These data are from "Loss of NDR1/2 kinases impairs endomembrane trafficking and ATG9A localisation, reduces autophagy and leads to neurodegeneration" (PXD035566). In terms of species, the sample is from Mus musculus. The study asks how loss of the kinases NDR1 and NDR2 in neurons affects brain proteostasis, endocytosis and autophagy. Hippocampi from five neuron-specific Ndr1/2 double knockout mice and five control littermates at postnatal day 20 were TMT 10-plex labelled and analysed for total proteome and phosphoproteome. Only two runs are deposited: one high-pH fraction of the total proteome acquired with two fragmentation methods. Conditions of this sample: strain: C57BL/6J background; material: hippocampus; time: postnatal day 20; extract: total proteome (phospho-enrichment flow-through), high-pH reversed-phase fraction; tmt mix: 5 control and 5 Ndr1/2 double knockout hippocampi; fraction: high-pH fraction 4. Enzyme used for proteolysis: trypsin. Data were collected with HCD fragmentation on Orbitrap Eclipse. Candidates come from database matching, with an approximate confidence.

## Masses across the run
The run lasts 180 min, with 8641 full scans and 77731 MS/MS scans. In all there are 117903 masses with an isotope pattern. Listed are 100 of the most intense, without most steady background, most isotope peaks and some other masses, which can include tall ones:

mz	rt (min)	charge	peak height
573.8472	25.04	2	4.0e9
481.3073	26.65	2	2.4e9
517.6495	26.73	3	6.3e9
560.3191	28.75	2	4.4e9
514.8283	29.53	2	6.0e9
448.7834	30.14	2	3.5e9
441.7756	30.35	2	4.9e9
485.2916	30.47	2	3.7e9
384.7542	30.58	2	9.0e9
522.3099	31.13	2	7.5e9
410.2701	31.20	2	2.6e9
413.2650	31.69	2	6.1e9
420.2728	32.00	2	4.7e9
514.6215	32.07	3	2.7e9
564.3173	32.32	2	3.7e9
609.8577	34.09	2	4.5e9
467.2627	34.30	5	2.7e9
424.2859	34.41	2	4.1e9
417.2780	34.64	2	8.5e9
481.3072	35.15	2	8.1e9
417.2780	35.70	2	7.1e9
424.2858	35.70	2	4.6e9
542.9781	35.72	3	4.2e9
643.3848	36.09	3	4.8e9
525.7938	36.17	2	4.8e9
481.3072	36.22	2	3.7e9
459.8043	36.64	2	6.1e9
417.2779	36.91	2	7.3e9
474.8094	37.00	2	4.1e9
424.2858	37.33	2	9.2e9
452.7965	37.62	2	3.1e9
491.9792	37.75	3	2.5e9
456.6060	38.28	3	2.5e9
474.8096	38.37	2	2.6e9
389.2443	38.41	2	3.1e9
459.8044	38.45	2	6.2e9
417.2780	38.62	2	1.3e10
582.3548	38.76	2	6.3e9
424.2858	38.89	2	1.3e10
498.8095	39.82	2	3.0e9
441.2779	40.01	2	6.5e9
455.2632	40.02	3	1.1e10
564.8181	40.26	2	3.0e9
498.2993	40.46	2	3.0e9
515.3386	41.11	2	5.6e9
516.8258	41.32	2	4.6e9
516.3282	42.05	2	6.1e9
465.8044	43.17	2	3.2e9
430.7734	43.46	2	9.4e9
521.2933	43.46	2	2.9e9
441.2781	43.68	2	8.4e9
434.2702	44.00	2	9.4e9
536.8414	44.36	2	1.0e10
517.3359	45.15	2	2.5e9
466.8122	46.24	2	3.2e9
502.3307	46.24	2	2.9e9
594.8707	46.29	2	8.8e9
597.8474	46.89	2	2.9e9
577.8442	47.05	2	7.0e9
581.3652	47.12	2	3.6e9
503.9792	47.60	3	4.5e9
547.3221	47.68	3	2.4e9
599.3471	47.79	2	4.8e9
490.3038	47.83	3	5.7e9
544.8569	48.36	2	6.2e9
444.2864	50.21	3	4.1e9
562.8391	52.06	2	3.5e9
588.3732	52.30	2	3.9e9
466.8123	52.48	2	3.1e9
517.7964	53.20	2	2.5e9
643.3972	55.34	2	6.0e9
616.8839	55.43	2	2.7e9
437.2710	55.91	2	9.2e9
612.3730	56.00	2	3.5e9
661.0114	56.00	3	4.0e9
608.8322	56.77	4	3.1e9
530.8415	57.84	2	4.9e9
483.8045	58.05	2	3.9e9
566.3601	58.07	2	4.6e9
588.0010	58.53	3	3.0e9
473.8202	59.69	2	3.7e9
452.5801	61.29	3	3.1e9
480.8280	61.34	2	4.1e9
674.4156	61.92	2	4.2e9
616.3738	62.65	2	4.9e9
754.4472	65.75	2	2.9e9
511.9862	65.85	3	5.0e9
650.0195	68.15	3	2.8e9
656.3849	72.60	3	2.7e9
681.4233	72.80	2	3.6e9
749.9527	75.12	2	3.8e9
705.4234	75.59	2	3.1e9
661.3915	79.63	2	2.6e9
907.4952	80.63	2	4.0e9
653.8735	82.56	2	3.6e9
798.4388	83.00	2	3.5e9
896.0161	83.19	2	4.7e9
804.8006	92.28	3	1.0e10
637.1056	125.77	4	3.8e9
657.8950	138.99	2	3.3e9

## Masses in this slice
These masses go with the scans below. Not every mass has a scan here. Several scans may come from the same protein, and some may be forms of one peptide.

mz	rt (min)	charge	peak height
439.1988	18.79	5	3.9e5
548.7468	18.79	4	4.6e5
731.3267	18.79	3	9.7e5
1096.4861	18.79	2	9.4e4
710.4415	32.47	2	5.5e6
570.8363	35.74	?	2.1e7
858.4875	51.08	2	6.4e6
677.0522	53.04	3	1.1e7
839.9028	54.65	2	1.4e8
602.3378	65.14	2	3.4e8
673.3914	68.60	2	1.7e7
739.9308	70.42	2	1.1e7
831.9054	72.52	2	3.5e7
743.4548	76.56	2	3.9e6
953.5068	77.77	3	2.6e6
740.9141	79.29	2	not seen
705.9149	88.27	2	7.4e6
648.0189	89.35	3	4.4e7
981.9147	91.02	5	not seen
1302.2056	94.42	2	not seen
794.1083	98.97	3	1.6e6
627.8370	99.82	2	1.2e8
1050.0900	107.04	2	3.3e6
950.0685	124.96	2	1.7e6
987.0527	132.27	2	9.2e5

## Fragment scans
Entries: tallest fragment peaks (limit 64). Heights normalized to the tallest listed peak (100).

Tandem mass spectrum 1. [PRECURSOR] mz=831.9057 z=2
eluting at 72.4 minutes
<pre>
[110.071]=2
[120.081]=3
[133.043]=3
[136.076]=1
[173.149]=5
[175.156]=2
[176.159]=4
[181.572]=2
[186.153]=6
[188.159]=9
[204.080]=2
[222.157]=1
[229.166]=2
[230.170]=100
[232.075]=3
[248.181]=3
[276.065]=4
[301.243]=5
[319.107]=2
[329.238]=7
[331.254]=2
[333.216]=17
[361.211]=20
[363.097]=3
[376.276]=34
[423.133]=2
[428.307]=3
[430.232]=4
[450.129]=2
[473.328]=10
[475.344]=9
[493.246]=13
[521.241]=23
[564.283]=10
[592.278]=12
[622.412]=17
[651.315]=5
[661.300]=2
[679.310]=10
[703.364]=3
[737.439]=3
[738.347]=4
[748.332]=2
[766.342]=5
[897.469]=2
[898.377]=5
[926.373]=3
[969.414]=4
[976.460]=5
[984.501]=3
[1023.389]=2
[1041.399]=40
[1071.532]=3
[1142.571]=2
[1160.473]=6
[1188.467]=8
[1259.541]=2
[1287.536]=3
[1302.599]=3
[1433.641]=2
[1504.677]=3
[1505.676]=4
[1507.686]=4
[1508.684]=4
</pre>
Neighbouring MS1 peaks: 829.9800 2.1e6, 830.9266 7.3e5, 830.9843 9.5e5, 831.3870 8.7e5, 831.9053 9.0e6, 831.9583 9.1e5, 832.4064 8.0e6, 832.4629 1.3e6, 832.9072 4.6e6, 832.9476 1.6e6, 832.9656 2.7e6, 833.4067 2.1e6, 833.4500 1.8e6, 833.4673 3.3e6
Ion assignments:
y1 376.276
y2 475.344
y3 622.412
y4 737.439
y5 897.469
y6 984.501
y7 1071.532
y8 1142.571
y9 1302.599
b1 361.211
b2 521.241
b3 592.278
b4 679.310
b5 766.342
b6 926.373
b7 1041.399
b8 1188.467
b9 1287.536
b4-H2O 661.300
b5-H2O 748.332
b7-H2O 1023.389
a1 333.216
a2 493.246
a3 564.283
a4 651.315
a5 738.347
a6 898.377
a8 1160.473
a9 1259.541
int. C[Carbamidomethyl]A-CO 204.080
int. C[Carbamidomethyl]A 232.075
int. C[Carbamidomethyl]D 276.065
int. C[Carbamidomethyl]AS 319.107
int. SC[Carbamidomethyl]D 363.097
int. C[Carbamidomethyl]DF 423.133
int. SSC[Carbamidomethyl]D 450.129
F immonium 120.081
C(cam) immonium 133.043
tag ion 230.170
Shortlist:
1. [TMT6plex]-MC[Carbamidomethyl]ASSC[Carbamidomethyl]DFVK[TMT6plex] (confident)
Protein: Lymphocyte antigen 6H (Ly6h, Q9WUC3)

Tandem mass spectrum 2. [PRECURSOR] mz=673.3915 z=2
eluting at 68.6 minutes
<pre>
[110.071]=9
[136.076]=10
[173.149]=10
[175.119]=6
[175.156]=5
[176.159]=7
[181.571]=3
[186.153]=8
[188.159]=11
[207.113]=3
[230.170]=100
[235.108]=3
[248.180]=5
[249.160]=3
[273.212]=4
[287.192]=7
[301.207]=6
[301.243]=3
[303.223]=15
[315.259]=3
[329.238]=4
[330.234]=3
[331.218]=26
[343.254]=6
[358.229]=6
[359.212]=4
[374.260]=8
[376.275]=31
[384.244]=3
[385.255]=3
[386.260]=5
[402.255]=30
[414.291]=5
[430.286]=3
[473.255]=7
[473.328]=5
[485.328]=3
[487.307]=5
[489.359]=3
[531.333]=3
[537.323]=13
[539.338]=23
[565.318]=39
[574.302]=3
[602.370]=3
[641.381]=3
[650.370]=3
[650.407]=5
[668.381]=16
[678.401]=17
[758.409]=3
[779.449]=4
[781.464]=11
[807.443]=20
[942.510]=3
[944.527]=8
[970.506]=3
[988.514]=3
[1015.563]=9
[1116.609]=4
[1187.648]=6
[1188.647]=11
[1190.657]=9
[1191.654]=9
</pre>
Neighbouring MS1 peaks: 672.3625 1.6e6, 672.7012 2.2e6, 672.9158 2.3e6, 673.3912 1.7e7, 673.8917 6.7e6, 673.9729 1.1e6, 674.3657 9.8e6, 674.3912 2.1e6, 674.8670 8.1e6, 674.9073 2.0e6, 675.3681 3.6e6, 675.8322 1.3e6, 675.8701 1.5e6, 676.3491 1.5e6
Ion assignments:
y1 376.275
y2 539.338
y3 668.381
y4 781.464
y5 944.527
y6 1015.563
b1 331.218
b2 402.255
b3 565.318
b4 678.401
b5 807.443
b6 970.506
y3-H2O 650.370
b2-H2O 384.244
a1 303.223
a2 374.260
a3 537.323
a4 650.407
a5 779.449
a6 942.510
int. AY-CO 207.113
int. AY 235.108
Y immonium 136.076
tag ion 230.170
Shortlist:
1. [TMT6plex]-TAYIEYK[TMT6plex] (confident)
Protein: Disco-interacting protein 2 homolog A (Dip2a, Q8BWT5)

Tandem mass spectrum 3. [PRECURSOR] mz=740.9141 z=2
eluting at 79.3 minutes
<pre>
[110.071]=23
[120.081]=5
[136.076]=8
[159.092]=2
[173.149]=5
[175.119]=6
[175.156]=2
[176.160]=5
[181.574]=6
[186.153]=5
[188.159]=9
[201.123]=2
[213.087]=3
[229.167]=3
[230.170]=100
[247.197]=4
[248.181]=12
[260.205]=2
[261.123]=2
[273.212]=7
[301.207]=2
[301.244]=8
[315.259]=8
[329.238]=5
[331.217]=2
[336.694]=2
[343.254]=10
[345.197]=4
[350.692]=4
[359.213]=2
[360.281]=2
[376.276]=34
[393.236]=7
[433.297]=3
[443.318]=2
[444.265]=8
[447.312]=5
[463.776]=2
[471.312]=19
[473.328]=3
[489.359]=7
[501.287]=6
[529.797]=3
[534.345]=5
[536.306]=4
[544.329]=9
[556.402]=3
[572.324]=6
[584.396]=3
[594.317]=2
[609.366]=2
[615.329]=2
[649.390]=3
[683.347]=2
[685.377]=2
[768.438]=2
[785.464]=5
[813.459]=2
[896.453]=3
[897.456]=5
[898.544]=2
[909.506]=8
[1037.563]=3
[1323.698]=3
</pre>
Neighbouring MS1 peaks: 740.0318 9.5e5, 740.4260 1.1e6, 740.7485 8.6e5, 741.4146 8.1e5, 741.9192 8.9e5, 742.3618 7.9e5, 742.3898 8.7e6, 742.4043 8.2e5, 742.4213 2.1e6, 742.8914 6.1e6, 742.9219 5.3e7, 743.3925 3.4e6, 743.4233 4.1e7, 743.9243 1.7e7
Ion assignments:
y1 376.276
y2 536.306
y3 649.390
y5 909.506
y7 1037.563
b1 329.238
b2 444.265
b3 501.287
b4 572.324
a1 301.244
a4 544.329
Y immonium 136.076
tag ion 230.170
Shortlist:
1. [TMT6plex]-VDGAPYLC[Carbamidomethyl]K[TMT6plex] (confident)
Protein: Disco-interacting protein 2 homolog A (Dip2a, Q8BWT5)

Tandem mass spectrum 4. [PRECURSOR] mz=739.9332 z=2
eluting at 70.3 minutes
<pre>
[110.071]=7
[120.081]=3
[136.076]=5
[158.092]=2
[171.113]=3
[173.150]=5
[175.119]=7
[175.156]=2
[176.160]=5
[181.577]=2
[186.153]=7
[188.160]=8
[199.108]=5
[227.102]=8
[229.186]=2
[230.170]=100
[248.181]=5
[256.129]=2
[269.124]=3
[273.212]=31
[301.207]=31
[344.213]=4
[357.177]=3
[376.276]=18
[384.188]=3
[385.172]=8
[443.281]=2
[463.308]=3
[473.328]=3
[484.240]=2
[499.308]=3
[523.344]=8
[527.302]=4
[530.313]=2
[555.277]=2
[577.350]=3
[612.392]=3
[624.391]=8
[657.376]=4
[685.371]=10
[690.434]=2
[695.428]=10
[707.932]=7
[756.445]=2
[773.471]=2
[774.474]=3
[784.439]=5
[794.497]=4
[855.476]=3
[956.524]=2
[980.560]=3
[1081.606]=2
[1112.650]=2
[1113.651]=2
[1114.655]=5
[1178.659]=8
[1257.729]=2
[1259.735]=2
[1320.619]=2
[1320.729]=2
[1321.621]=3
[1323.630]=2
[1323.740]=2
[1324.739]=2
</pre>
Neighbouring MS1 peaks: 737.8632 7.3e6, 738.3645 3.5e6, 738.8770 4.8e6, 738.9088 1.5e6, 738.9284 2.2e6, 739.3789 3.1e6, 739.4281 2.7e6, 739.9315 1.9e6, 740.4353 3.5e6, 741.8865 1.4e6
Ion assignments:
y1 376.276
y2 523.344
y3 624.391
y4 695.428
y5 794.497
y7 980.560
y8 1081.606
y9 1178.659
b1 301.207
b3 499.308
b5 685.371
b6 784.439
b7 855.476
b8 956.524
a1 273.212
a5 657.376
a6 756.445
int. PTG 256.129
int. GEVA 357.177
int. PTGE 385.172
int. PTGEV 484.240
int. PTGEVA 555.277
F immonium 120.081
tag ion 230.170
Shortlist:
1. [TMT6plex]-APTGEVATFK[TMT6plex] (confident)
Protein: Disco-interacting protein 2 homolog A (Dip2a, Q8BWT5)

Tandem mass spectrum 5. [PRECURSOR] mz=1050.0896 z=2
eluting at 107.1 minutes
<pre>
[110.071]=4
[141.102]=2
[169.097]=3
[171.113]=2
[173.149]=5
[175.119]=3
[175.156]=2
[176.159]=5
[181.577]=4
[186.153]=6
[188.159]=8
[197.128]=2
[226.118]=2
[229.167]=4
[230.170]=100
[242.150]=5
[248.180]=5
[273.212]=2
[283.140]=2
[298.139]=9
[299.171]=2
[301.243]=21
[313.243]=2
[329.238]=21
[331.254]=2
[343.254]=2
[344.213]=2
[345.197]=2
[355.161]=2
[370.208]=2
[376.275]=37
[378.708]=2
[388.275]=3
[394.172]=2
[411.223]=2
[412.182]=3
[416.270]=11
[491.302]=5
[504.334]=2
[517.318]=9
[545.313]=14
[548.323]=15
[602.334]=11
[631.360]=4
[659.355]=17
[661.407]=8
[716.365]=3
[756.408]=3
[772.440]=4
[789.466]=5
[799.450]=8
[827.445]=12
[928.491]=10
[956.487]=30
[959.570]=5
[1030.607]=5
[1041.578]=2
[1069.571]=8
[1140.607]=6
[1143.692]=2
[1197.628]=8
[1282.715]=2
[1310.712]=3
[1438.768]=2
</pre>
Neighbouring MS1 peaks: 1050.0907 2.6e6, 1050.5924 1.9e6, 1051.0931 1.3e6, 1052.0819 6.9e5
Ion assignments:
y1 376.275
y2 491.302
y3 548.323
y4 661.407
y5 789.466
y7 959.570
y8 1030.607
y9 1143.692
b1 329.238
b2 416.270
b3 545.313
b4 602.334
b5 659.355
b6 756.408
b7 827.445
b8 956.487
b9 1069.571
b10 1140.607
b11 1197.628
b12 1310.712
b13 1438.768
y5-NH3 772.440
a1 301.243
a2 388.275
a3 517.318
a5 631.360
a7 799.450
a8 928.491
a12 1282.715
prec-NH3++ 1041.578
int. PA-CO 141.102
int. PA 169.097
int. GL 171.113
int. GPA 226.118
int. LQ 242.150
int. GGPA 283.140
int. PAE 298.139
int. GLQ 299.171
int. GPAE 355.161
int. AGLQ 370.208
int. PAEI 411.223
tag ion 230.170
Shortlist:
1. [TMT6plex]-VSEGGPAEIAGLQIGDK[TMT6plex] (confident)
Protein: Tax1-binding protein 3 (Tax1bp3, Q9DBG9)

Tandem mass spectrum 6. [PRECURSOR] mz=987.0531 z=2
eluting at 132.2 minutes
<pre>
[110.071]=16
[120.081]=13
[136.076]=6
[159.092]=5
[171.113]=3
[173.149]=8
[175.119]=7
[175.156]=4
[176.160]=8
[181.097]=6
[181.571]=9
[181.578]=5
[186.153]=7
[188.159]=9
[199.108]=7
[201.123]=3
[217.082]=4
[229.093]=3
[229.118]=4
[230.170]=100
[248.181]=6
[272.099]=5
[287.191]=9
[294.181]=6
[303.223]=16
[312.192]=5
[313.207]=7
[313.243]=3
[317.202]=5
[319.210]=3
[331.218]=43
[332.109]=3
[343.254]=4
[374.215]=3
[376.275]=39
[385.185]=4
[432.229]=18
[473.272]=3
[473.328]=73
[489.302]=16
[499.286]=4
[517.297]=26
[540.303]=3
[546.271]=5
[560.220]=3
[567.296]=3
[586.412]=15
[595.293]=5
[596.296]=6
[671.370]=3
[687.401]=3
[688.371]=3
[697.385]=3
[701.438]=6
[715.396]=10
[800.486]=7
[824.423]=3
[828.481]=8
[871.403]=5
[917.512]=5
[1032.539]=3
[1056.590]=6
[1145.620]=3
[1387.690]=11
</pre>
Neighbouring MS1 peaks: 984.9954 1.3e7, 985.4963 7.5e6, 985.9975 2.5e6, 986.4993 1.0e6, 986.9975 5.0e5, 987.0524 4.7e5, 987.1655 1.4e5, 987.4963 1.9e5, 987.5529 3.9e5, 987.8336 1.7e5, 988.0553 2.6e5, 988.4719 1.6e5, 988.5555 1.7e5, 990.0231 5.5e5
Ion assignments:
y1 376.275
y2 473.328
y3 586.412
y4 701.438
y6 917.512
y7 1032.539
y8 1145.620
b1 331.218
b2 517.297
b4 715.396
b5 828.481
b7 1056.590
b10 1387.690
y10-H2O++ 671.370
b2-H2O 499.286
b4-H2O 697.385
a1 303.223
a2 489.302
a4 687.401
a5 800.486
int. PT-CO 171.113
int. PT-H2O 181.097
int. PT 199.108
int. LD-CO 201.123
int. DT 217.082
int. LD 229.118
int. PTI-H2O 294.181
int. PTI 312.192
int. DTD 332.109
int. WPT 385.185
int. PTILD 540.303
W immonium 159.092
tag ion 230.170
Shortlist:
1. [TMT6plex]-TWPTILDTDDIPK[TMT6plex] (confident)
Protein: Disco-interacting protein 2 homolog A (Dip2a, Q8BWT5)

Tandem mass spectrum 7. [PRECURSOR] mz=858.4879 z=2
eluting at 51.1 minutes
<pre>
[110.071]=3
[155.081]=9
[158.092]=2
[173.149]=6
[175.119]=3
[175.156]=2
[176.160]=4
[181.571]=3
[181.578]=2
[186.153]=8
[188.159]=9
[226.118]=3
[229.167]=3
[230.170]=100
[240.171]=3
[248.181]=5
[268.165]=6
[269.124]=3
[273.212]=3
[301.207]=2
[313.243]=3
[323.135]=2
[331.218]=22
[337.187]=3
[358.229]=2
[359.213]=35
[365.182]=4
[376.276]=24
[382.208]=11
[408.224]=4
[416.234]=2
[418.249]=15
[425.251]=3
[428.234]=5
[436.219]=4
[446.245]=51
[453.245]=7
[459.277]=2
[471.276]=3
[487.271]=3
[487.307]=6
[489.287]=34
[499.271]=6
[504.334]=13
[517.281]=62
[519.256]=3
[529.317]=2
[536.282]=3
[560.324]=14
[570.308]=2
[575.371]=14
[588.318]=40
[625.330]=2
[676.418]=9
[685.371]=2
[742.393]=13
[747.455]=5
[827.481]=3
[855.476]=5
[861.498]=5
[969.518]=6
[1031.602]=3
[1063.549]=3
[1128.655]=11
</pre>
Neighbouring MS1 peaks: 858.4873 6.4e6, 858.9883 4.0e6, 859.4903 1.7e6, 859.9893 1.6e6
Ion assignments:
y1 376.276
y2 504.334
y3 575.371
y4 676.418
y5 747.455
y6 861.498
y8 1031.602
y9 1128.655
b1 359.213
b2 446.245
b3 517.281
b4 588.318
b5 685.371
b6 742.393
b7 855.476
b8 969.518
y2-NH3 487.307
b2-H2O 428.234
b3-H2O 499.271
b4-H2O 570.308
a1 331.218
a2 418.249
a3 489.287
a4 560.324
a7 827.481
int. PG 155.081
int. APG 226.118
int. PGL 268.165
int. PGLN 382.208
int. PGLNA 453.245
tag ion 230.170
Shortlist:
1. [TMT6plex]-ESAAPGLNATAQK[TMT6plex] (confident)
Protein: G protein-regulated inducer of neurite outgrowth 3 (Gprin3, Q8BWS5)

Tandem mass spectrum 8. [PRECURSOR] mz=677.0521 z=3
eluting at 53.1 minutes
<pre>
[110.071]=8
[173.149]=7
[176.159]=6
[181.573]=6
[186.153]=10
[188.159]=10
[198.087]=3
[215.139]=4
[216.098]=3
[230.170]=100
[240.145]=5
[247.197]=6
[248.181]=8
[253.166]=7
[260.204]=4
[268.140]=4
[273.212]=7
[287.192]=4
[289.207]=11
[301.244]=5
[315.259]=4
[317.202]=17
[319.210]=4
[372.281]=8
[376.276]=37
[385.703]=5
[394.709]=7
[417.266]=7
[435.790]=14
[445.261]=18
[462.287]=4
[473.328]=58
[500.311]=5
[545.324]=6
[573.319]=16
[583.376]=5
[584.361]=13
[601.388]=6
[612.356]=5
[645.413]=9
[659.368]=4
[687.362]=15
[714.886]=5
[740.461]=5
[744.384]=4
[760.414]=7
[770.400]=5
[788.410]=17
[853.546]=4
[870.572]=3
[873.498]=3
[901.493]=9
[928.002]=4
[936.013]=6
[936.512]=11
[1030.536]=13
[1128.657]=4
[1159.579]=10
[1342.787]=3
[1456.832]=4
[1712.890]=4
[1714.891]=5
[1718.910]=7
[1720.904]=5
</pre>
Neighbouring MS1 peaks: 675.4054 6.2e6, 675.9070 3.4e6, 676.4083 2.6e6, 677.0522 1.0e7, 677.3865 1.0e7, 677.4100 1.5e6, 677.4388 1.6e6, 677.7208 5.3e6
Ion assignments:
y1 376.276
y2 473.328
y3 601.388
y5 870.572
y5++ 435.790
y6++ 500.311
y7 1128.657
y9 1342.787
y10 1456.832
b1 317.202
b2 445.261
b3 573.319
b4 687.362
b5 788.410
b6 901.493
b7 1030.536
b8 1159.579
b10++ 714.886
y3-H2O 583.376
y3-NH3 584.361
y4-NH3 740.461
y5-NH3 853.546
b5-H2O 770.400
a1 289.207
a2 417.266
a3 545.324
a4 659.368
a5 760.414
a6 873.498
int. NT-H2O 198.087
int. TL 215.139
int. NT 216.098
tag ion 230.170
Shortlist:
1. [TMT6plex]-SQQNTLEELRQPK[TMT6plex] (confident)
Protein: G protein-regulated inducer of neurite outgrowth 3 (Gprin3, Q8BWS5)

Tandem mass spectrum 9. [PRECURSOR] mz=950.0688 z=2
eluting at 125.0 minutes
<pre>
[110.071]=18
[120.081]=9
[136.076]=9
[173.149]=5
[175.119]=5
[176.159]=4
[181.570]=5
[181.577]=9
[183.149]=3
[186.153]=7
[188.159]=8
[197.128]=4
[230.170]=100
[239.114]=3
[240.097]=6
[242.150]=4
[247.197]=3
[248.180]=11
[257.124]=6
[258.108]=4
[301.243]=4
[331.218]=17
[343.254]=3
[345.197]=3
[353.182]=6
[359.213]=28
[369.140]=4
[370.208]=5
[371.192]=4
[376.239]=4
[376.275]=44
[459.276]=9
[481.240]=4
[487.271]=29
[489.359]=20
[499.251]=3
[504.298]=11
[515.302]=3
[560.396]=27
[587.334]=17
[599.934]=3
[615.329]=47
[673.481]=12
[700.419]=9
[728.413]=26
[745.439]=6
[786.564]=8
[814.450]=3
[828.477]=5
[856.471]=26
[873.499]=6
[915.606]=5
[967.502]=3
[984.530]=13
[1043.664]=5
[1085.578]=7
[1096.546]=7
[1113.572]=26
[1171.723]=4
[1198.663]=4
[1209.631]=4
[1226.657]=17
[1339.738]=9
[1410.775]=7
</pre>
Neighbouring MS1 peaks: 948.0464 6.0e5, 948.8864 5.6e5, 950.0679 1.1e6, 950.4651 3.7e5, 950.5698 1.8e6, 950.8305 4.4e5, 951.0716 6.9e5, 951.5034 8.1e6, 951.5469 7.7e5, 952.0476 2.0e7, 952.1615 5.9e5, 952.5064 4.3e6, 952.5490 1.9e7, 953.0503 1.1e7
Ion assignments:
y1 376.275
y2 489.359
y3 560.396
y4 673.481
y5 786.564
y6 915.606
y7 1043.664
y8 1171.723
b1 359.213
b2 487.271
b3 615.329
b4 728.413
b5 856.471
b6 984.530
b7 1113.572
b8 1226.657
b9 1339.738
b10 1410.775
b6-NH3 967.502
b7-NH3 1096.546
b8-NH3 1209.631
a1 331.218
a2 459.276
a3 587.334
a4 700.419
a5 828.477
a7 1085.578
a8 1198.663
int. QE-H2O 240.097
int. QL 242.150
int. QQ 257.124
int. QE 258.108
int. QEL-H2O 353.182
int. QQL 370.208
int. QEL 371.192
int. LQQE 499.251
tag ion 230.170
Shortlist:
1. [TMT6plex]-EQQLQQELLALK[TMT6plex] (confident)
Protein: Histone deacetylase 4 (Hdac4, Q6NZM9)

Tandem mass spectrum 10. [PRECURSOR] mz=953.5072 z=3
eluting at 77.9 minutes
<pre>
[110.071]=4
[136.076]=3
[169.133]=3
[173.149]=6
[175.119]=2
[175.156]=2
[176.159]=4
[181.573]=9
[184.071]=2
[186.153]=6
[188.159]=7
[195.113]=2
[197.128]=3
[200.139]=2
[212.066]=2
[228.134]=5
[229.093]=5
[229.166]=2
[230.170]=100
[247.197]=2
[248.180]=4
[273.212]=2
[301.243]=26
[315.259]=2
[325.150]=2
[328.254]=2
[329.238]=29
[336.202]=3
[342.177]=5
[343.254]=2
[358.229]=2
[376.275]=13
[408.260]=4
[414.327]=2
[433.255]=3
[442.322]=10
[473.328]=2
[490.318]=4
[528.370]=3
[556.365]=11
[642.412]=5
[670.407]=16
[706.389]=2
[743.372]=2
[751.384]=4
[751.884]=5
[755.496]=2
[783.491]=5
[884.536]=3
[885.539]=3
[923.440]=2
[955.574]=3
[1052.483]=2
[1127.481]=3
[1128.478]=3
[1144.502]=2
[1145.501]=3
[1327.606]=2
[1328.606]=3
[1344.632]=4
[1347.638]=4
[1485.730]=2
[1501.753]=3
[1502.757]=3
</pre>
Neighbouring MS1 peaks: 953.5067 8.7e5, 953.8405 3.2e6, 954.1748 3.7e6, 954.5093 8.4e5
Ion assignments:
y1 376.275
y2 490.318
y4 706.389
y6 923.440
y7 1052.483
y11 1501.753
y11++ 751.384
b1 329.238
b2 442.322
b3 556.365
b4 670.407
b5 783.491
b6 884.536
b7 955.574
a1 301.243
a2 414.327
a3 528.370
a4 642.412
a5 755.496
int. INN 342.177
tag ion 230.170
y11++ iso1 751.884
b6 iso1 885.539
y11 iso1 1502.757
Shortlist:
1. [TMT6plex]-VINNITAVSSEPPVREGC[Carbamidomethyl]SENK[TMT6plex] (confident)
Protein: G protein-regulated inducer of neurite outgrowth 3 (Gprin3, Q8BWS5)

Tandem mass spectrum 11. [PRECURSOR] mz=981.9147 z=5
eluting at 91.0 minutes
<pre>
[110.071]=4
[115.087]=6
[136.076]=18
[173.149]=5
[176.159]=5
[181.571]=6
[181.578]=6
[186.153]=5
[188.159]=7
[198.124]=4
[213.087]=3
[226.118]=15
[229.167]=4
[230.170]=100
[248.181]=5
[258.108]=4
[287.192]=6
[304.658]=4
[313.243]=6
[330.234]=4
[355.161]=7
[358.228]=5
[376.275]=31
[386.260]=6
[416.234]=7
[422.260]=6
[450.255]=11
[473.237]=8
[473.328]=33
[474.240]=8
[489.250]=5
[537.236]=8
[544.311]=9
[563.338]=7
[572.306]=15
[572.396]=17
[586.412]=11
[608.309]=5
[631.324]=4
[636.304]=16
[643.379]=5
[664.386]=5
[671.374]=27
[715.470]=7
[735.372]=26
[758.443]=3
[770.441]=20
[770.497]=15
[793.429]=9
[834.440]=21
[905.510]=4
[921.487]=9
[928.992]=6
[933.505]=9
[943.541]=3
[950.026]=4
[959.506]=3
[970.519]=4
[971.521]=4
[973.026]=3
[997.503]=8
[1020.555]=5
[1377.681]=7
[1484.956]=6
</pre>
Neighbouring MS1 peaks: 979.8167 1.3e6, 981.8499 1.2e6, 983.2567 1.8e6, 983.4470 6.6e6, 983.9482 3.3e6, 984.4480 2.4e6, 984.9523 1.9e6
Ion assignments:
y1 376.275
y3 572.396
y5 770.497
y9 1484.956
b2 537.236
b3 636.304
b4 735.372
b5 834.440
b6 997.503
b2-CH4SO 473.237
b3-CH4SO 572.306
b4-CH4SO 671.374
b5-CH4SO 770.441
b6-CH4SO 933.505
a3 608.309
int. GAE 258.108
int. PQE 355.161
int. K[TMT6plex]PIF 715.470
H immonium 110.071
Y immonium 136.076
tag ion 230.170
Shortlist:
1. [TMT6plex]-M[Oxidation]C[Carbamidomethyl]VVVYPQEGNSGAEETTDDLEEQHK[TMT6plex]PIFK[TMT6plex]PTPVK[TMT6plex] (fairly confident)
Protein: Large neutral amino acids transporter small subunit 2 (Slc7a8, Q9QXW9)
Another precursor seems to contribute: [TMT6plex]-GYLTEQVNQDLPK[TMT6plex] (2+), giving b2 450.255, y2 473.328, b3 563.338, y3 586.412, b4 664.386, b5 793.429, b6 921.487, y6 943.541, b7 1020.555, b10 1377.681

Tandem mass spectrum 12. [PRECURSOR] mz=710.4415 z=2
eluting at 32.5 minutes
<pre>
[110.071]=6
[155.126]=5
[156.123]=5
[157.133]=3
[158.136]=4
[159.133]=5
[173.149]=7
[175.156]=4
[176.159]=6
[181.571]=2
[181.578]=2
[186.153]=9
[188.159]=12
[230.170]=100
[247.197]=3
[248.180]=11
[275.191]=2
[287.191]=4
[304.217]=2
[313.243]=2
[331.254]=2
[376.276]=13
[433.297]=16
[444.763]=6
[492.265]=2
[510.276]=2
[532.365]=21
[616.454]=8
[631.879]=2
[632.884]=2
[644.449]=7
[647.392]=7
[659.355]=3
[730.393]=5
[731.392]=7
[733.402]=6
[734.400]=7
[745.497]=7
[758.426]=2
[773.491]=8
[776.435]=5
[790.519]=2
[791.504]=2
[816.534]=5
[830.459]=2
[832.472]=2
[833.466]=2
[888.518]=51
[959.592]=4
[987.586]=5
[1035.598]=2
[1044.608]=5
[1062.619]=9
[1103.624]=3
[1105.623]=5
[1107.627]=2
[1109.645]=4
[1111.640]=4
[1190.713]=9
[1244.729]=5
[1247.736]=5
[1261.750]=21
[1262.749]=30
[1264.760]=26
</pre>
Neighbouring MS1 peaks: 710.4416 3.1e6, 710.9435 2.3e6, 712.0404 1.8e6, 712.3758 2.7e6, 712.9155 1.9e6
Ion assignments:
y1 376.276
y2 433.297
y3 532.365
y4 647.392
y5 776.435
b1 287.191
b2 644.449
b3 773.491
b4 888.518
b4++ 444.763
b5 987.586
b6 1044.608
y5-H2O 758.426
a2 616.454
a3 745.497
a5 959.592
tag ion 230.170
Shortlist:
1. [TMT6plex]-GK[TMT6plex]EDVGK[TMT6plex] (confident)
Protein: Protein RER1 (Rer1, Q9CQU3)

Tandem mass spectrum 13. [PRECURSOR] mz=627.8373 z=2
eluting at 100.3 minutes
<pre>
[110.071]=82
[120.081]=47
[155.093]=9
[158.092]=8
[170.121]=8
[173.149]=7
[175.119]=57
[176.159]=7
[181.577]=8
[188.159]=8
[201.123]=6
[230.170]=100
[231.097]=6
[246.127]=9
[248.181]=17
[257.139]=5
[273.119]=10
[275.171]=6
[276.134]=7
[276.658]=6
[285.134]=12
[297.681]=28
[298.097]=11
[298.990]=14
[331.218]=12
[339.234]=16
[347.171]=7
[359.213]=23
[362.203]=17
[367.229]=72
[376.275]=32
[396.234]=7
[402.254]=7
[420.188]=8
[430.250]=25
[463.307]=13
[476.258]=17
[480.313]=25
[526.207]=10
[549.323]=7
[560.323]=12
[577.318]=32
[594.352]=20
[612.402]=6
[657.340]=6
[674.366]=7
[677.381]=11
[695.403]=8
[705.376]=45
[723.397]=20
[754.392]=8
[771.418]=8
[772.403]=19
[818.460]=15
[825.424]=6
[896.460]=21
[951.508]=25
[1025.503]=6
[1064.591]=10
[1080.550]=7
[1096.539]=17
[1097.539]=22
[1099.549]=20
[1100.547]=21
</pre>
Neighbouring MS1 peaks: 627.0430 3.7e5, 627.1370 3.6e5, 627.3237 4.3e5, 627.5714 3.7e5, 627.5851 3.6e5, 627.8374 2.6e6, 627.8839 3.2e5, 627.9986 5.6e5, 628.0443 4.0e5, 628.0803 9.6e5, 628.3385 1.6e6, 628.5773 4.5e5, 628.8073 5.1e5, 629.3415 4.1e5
Ion assignments:
y1 175.119
y6 825.424
y7 896.460
b1 359.213
b2 430.250
b3 577.318
b4 705.376
b5 818.460
b7 1080.550
y1-NH3 158.092
y2-NH3 273.119
y3-NH3 420.188
a1 331.218
a2 402.254
a3 549.323
a4 677.381
int. AFQ 347.171
F immonium 120.081
tag ion 230.170
Shortlist:
1. [TMT6plex]-EAFQLFDR (confident)
Protein: Myosin light polypeptide 6 (Myl6, Q60605)

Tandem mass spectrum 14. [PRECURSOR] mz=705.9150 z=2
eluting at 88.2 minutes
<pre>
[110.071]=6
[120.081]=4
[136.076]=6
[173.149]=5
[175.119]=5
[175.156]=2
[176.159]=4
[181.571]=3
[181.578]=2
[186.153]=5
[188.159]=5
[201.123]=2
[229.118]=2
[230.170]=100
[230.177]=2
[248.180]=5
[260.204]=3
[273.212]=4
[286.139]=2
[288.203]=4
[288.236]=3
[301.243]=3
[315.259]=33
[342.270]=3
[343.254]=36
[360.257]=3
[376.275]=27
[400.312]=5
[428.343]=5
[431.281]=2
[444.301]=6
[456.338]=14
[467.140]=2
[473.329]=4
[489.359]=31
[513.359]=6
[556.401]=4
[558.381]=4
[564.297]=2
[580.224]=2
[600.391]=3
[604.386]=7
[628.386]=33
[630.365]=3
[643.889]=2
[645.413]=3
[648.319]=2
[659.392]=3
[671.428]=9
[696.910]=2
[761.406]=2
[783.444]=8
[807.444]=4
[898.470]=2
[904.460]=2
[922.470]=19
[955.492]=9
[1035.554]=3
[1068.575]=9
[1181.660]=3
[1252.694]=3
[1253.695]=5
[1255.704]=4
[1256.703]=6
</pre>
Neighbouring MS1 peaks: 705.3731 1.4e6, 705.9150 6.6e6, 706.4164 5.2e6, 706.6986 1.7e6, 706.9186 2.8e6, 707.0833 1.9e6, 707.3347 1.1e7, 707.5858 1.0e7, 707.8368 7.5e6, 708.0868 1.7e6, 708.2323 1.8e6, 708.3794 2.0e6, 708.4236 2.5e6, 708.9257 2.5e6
Ion assignments:
y1 376.275
y2 489.359
y7 1068.575
b1 343.254
b2 444.301
b4 630.365
b6 922.470
b7 1035.554
b6-H2O 904.460
a1 315.259
prec-H2O++ 696.910
Y immonium 136.076
tag ion 230.170
Shortlist:
1. [TMT6plex]-LTADEYLK[TMT6plex] (tentative)
Protein: Int (I6LEP2), if the peptide is right

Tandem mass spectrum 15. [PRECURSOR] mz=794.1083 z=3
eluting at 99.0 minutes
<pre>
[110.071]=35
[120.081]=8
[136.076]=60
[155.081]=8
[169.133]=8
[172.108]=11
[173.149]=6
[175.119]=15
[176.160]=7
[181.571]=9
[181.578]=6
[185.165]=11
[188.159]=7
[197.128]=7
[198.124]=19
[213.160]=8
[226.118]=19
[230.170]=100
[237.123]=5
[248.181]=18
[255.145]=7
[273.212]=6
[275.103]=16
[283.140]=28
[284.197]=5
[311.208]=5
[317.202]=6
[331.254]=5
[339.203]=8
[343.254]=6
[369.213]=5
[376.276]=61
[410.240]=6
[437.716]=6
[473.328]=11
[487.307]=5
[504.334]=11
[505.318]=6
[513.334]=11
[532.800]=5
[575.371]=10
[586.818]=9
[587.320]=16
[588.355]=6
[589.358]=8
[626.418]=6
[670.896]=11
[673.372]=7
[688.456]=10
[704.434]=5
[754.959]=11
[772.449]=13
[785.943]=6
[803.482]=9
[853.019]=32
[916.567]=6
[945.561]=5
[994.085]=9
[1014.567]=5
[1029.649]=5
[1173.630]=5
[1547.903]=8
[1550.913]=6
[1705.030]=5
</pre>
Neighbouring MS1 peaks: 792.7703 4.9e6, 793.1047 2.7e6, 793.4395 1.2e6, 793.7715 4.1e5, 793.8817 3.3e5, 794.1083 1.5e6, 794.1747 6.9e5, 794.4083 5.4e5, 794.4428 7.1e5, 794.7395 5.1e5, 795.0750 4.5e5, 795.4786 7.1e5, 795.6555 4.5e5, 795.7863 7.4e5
Ion assignments:
y1 376.276
y2 513.334
y3 626.418
y10++ 704.434
y11++ 754.959
y13 1705.030
y13++ 853.019
y15++ 945.561
y16++ 994.085
b2-H2O 275.103
int. PGQ 283.140
int. PVTA 369.213
H immonium 110.071
Y immonium 136.076
tag ion 230.170
Shortlist:
1. [Acetyl]-SYTPGQPVTAVVQRVEIHK[TMT6plex] (fairly confident)
Protein: Tax1-binding protein 3 (Tax1bp3, Q9DBG9)

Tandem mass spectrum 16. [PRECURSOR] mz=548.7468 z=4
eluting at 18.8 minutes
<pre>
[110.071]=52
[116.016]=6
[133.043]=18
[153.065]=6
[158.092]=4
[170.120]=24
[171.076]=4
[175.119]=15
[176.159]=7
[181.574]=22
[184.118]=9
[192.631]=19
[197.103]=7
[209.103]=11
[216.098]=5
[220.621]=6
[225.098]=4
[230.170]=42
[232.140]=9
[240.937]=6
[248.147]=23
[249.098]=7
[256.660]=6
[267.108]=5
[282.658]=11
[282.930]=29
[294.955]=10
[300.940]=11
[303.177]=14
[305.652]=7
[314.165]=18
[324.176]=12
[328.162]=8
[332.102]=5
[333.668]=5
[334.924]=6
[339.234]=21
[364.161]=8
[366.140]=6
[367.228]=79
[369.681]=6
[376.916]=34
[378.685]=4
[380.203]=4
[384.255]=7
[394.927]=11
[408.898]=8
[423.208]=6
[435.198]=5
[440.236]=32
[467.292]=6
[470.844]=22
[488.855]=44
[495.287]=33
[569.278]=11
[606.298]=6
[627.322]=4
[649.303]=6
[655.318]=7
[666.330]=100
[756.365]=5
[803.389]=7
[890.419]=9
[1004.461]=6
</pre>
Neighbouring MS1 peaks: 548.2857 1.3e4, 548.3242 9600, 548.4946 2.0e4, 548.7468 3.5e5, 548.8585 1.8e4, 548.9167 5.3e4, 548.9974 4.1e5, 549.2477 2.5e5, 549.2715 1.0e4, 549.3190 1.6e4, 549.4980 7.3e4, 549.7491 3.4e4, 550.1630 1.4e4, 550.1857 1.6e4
Ion assignments:
y1 175.119
y2 232.140
y3 303.177
y4 440.236
y4++ 220.621
y5 569.278
y6 666.330
y6++ 333.668
y7 803.389
y8 890.419
y9 1004.461
b1 367.228
b1++ 184.118
b2 495.287
b2++ 248.147
b3 655.318
b3++ 328.162
b4 756.365
b4++ 378.685
y1-NH3 158.092
y4-NH3 423.208
y6-NH3 649.303
b4-H2O++ 369.681
a1 339.234
a2 467.292
a3 627.322
int. SH-CO 197.103
int. HA 209.103
int. NT 216.098
int. SH 225.098
int. EH-H2O 249.098
int. EH 267.108
int. C[Carbamidomethyl]GN 332.102
int. HPE 364.161
int. PEHA 435.198
H immonium 110.071
C(cam) immonium 133.043
tag ion 230.170
Shortlist:
1. [TMT6plex]-HQC[Carbamidomethyl]TC[Carbamidomethyl]GNTNSHPEHAGR (confident)
Protein: Histone deacetylase 4 (Hdac4, Q6NZM9)

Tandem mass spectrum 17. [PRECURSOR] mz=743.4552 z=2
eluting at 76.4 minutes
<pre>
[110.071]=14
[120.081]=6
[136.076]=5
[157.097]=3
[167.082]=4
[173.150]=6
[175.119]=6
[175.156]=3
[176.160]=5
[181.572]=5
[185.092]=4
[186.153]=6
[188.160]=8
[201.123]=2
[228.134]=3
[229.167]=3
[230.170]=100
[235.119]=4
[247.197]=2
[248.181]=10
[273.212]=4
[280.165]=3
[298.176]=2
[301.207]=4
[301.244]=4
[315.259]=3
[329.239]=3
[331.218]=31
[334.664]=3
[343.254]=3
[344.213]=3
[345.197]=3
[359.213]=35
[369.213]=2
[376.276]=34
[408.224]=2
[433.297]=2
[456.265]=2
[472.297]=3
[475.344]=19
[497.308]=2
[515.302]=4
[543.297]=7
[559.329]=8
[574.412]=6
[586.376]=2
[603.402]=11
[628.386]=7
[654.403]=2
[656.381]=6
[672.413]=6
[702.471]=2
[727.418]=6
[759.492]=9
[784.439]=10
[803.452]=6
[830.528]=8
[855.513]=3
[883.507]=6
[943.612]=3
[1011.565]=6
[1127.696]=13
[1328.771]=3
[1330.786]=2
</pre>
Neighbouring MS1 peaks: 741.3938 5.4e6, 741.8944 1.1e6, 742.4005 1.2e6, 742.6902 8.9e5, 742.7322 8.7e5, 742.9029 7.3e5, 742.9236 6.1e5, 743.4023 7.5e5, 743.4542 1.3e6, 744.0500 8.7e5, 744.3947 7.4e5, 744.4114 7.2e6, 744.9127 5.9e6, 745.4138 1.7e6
Ion assignments:
y1 376.276
y2 475.344
y3 603.402
y4 702.471
y5 759.492
y6 830.528
y7 943.612
y9 1127.696
b1 359.213
b2 456.265
b3 543.297
b4 656.381
b5 727.418
b6 784.439
b7 883.507
b8 1011.565
y3-NH3 586.376
a1 331.218
a3 515.302
a4 628.386
a7 855.513
int. GV 157.097
int. PS-H2O 167.082
int. PS 185.092
int. SL 201.123
int. VQ 228.134
int. PSL-H2O 280.165
int. PSL 298.176
int. PSLA 369.213
tag ion 230.170
Shortlist:
1. [TMT6plex]-EPSLAGVQVK[TMT6plex] (confident)
Protein: Histone deacetylase 4 (Hdac4, Q6NZM9)

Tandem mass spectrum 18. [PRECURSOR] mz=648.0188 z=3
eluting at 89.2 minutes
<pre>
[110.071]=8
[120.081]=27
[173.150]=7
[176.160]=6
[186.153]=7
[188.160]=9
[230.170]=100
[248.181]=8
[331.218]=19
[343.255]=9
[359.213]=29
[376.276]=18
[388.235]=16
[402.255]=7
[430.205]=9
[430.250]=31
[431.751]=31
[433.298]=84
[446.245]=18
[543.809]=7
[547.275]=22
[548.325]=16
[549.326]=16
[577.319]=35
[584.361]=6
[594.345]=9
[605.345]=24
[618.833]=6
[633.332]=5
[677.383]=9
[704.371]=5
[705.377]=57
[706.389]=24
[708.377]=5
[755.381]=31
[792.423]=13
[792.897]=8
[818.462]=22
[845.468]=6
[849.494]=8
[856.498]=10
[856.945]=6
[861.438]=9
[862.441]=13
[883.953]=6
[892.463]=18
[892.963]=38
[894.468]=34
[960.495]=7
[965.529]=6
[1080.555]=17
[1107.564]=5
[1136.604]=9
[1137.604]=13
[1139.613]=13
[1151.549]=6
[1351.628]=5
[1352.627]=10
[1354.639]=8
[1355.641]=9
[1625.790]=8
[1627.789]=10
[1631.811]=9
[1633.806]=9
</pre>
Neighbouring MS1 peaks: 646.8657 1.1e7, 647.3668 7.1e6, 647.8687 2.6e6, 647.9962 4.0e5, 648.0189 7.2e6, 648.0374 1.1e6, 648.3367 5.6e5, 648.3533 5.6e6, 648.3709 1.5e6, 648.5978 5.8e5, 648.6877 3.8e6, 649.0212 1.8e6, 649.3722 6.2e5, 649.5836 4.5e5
Relative to scan 13, the neutral mass is about 687.37 Da heavier. Recurring here: that scan's b1, b2, b3, b4, b5 and b7.
Ion assignments:
y1 376.276
y2 433.298
y3 548.325
y4 605.345
y5 706.389
y6++ 431.751
y12++ 792.423
b1 359.213
b2 430.250
b3 577.319
b4 705.377
b5 818.462
b6 965.529
b7 1080.555
b8++ 618.833
b11++ 755.381
y6-NH3 845.468
y7-NH3 960.495
y8-NH3 1107.564
a1 331.218
a2 402.255
a3 549.326
a4 677.383
int. DRTG 430.205
F immonium 120.081
tag ion 230.170
Shortlist:
1. [TMT6plex]-EAFQLFDRTGDGK[TMT6plex] (confident)
Protein: Myosin light polypeptide 6 (Myl6, Q60605)

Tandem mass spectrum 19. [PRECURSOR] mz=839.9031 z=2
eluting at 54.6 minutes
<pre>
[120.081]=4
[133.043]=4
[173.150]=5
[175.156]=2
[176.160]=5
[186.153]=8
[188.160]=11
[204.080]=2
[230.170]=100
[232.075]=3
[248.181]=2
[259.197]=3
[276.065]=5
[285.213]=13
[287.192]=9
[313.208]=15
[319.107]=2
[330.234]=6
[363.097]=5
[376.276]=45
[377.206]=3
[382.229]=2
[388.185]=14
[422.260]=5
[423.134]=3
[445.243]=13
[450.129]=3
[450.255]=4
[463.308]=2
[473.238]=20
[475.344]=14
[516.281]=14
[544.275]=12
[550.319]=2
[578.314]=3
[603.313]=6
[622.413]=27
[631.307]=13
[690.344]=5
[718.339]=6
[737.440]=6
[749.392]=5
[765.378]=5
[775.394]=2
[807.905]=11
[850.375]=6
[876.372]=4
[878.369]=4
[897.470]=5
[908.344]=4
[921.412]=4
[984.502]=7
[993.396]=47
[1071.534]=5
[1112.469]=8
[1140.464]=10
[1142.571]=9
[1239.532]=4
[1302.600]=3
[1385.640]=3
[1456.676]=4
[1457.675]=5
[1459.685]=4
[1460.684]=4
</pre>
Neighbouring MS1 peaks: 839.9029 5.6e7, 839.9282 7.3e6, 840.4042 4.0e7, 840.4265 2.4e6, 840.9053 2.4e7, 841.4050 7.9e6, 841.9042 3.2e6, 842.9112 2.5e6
Relative to scan 1, this peptide measures about 15.99 Da heavier. Shared peaks include scan 1's y2, y3, y4, y5, y6, y7, y8 and y9. Moved by the same mass: scan 1's b1 to 377.206.
Ion assignments:
y1 376.276
y2 475.344
y3 622.413
y4 737.440
y5 897.470
y6 984.502
y7 1071.534
y8 1142.571
y9 1302.600
b1 377.206
b2-CH4SO 473.238
b3-CH4SO 544.275
b4-CH4SO 631.307
b5-CH4SO 718.339
b6-CH4SO 878.369
b7-CH4SO 993.396
b8-CH4SO 1140.464
b9-CH4SO 1239.532
prec-CH4SO++ 807.905
int. C[Carbamidomethyl]AS 319.107
int. SC[Carbamidomethyl]D 363.097
int. C[Carbamidomethyl]DF 423.134
int. SSC[Carbamidomethyl]D 450.129
F immonium 120.081
C(cam) immonium 133.043
tag ion 230.170
Shortlist:
1. [TMT6plex]-M[Oxidation]C[Carbamidomethyl]ASSC[Carbamidomethyl]DFVK[TMT6plex] (confident)
Protein: Lymphocyte antigen 6H (Ly6h, Q9WUC3)

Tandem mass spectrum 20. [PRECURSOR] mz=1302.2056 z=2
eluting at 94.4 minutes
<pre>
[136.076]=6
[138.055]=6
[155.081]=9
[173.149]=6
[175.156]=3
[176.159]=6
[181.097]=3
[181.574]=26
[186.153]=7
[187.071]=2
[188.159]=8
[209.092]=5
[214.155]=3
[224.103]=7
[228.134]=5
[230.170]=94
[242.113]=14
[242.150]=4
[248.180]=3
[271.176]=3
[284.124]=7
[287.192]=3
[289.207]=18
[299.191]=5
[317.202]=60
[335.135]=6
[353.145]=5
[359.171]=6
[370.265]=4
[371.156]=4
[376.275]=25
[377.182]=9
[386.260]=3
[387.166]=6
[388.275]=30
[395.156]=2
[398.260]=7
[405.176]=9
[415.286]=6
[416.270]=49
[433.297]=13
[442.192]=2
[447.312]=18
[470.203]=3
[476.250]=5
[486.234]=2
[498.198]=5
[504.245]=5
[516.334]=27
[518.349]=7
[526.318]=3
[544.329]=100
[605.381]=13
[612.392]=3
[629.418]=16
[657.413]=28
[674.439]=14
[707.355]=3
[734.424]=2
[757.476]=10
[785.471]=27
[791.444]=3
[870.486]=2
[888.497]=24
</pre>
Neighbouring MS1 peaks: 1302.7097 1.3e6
Ion assignments:
y1 376.275
y2 447.312
y3 518.349
y4 605.381
y5 734.424
y6 791.444
y7 888.497
b1 317.202
b2 416.270
b3 544.329
b4 657.413
b5 785.471
y7-H2O 870.486
b2-H2O 398.260
b3-H2O 526.318
a1 289.207
a2 388.275
a3 516.334
a4 629.418
a5 757.476
int. PG 155.081
int. GE 187.071
int. QL-CO 214.155
int. PGS-H2O 224.103
int. VQ 228.134
int. PGS 242.113
int. QL 242.150
int. EPG 284.124
int. PGES 371.156
int. PGSY 405.176
int. PGESA 442.192
int. PGSYV 504.245
Y immonium 136.076
tag ion 230.170
Shortlist:
1. [TMT6plex]-SVQLQPGSYVAAGVEPGESAAK[TMT6plex] (confident)
Protein: F-box only protein 7 (Fbxo7, Q3U7U3)

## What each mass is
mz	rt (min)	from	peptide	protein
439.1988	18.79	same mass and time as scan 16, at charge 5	[TMT6plex]-HQC[Carbamidomethyl]TC[Carbamidomethyl]GNTNSHPEHAGR	Hdac4
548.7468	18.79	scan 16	[TMT6plex]-HQC[Carbamidomethyl]TC[Carbamidomethyl]GNTNSHPEHAGR	Hdac4
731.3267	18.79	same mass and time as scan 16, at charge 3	[TMT6plex]-HQC[Carbamidomethyl]TC[Carbamidomethyl]GNTNSHPEHAGR	Hdac4
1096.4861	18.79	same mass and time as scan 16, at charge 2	[TMT6plex]-HQC[Carbamidomethyl]TC[Carbamidomethyl]GNTNSHPEHAGR	Hdac4
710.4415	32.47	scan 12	[TMT6plex]-GK[TMT6plex]EDVGK[TMT6plex]	Rer1
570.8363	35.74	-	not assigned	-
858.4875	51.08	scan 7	[TMT6plex]-ESAAPGLNATAQK[TMT6plex]	Gprin3
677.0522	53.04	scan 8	[TMT6plex]-SQQNTLEELRQPK[TMT6plex]	Gprin3
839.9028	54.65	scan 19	[TMT6plex]-M[Oxidation]C[Carbamidomethyl]ASSC[Carbamidomethyl]DFVK[TMT6plex]	Ly6h
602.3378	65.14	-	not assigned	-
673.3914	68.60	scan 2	[TMT6plex]-TAYIEYK[TMT6plex]	Dip2a
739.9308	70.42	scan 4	[TMT6plex]-APTGEVATFK[TMT6plex]	Dip2a
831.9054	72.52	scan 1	[TMT6plex]-MC[Carbamidomethyl]ASSC[Carbamidomethyl]DFVK[TMT6plex]	Ly6h
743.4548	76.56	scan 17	[TMT6plex]-EPSLAGVQVK[TMT6plex]	Hdac4
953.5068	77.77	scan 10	[TMT6plex]-VINNITAVSSEPPVREGC[Carbamidomethyl]SENK[TMT6plex]	Gprin3
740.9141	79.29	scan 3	[TMT6plex]-VDGAPYLC[Carbamidomethyl]K[TMT6plex]	Dip2a
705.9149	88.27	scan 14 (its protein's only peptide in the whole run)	[TMT6plex]-LTADEYLK[TMT6plex] (uncertain)	Int (I6LEP2), if the peptide is right (rests on one peptide)
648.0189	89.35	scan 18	[TMT6plex]-EAFQLFDRTGDGK[TMT6plex]	Myl6
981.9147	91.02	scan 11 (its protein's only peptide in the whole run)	[TMT6plex]-M[Oxidation]C[Carbamidomethyl]VVVYPQEGNSGAEETTDDLEEQHK[TMT6plex]PIFK[TMT6plex]PTPVK[TMT6plex]	Slc7a8 (rests on one peptide)
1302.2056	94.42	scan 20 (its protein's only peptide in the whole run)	[TMT6plex]-SVQLQPGSYVAAGVEPGESAAK[TMT6plex]	Fbxo7 (rests on one peptide)
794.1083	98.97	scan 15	[Acetyl]-SYTPGQPVTAVVQRVEIHK[TMT6plex]	Tax1bp3
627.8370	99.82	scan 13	[TMT6plex]-EAFQLFDR	Myl6
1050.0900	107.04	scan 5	[TMT6plex]-VSEGGPAEIAGLQIGDK[TMT6plex]	Tax1bp3
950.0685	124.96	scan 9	[TMT6plex]-EQQLQQELLALK[TMT6plex]	Hdac4
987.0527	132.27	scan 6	[TMT6plex]-TWPTILDTDDIPK[TMT6plex]	Dip2a

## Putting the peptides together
- Scans 2, 3, 4 and 6: 4 peptides of Disco-interacting protein 2 homolog A (Dip2a, Q8BWT5). These scans cover residues 419-428, 461-467, 685-693 and 1074-1086 of its 1523 residues.
- Scans 5 and 15: 2 peptides of Tax1-binding protein 3 (Tax1bp3, Q9DBG9). These scans cover residues 2-20 and 60-76 of its 124 residues.
- Scans 7, 8 and 10: 3 peptides of G protein-regulated inducer of neurite outgrowth 3 (Gprin3, Q8BWS5). These scans cover residues 105-117, 218-239 and 577-589 of its 763 residues.
- Scans 9, 16 and 17: 3 peptides of Histone deacetylase 4 (Hdac4, Q6NZM9). These scans cover residues 67-78, 547-556 and 662-678 of its 1076 residues.
- Scans 13 and 18: 2 peptides of Myosin light polypeptide 6 (Myl6, Q60605). These scans cover residues 14-26 of its 151 residues.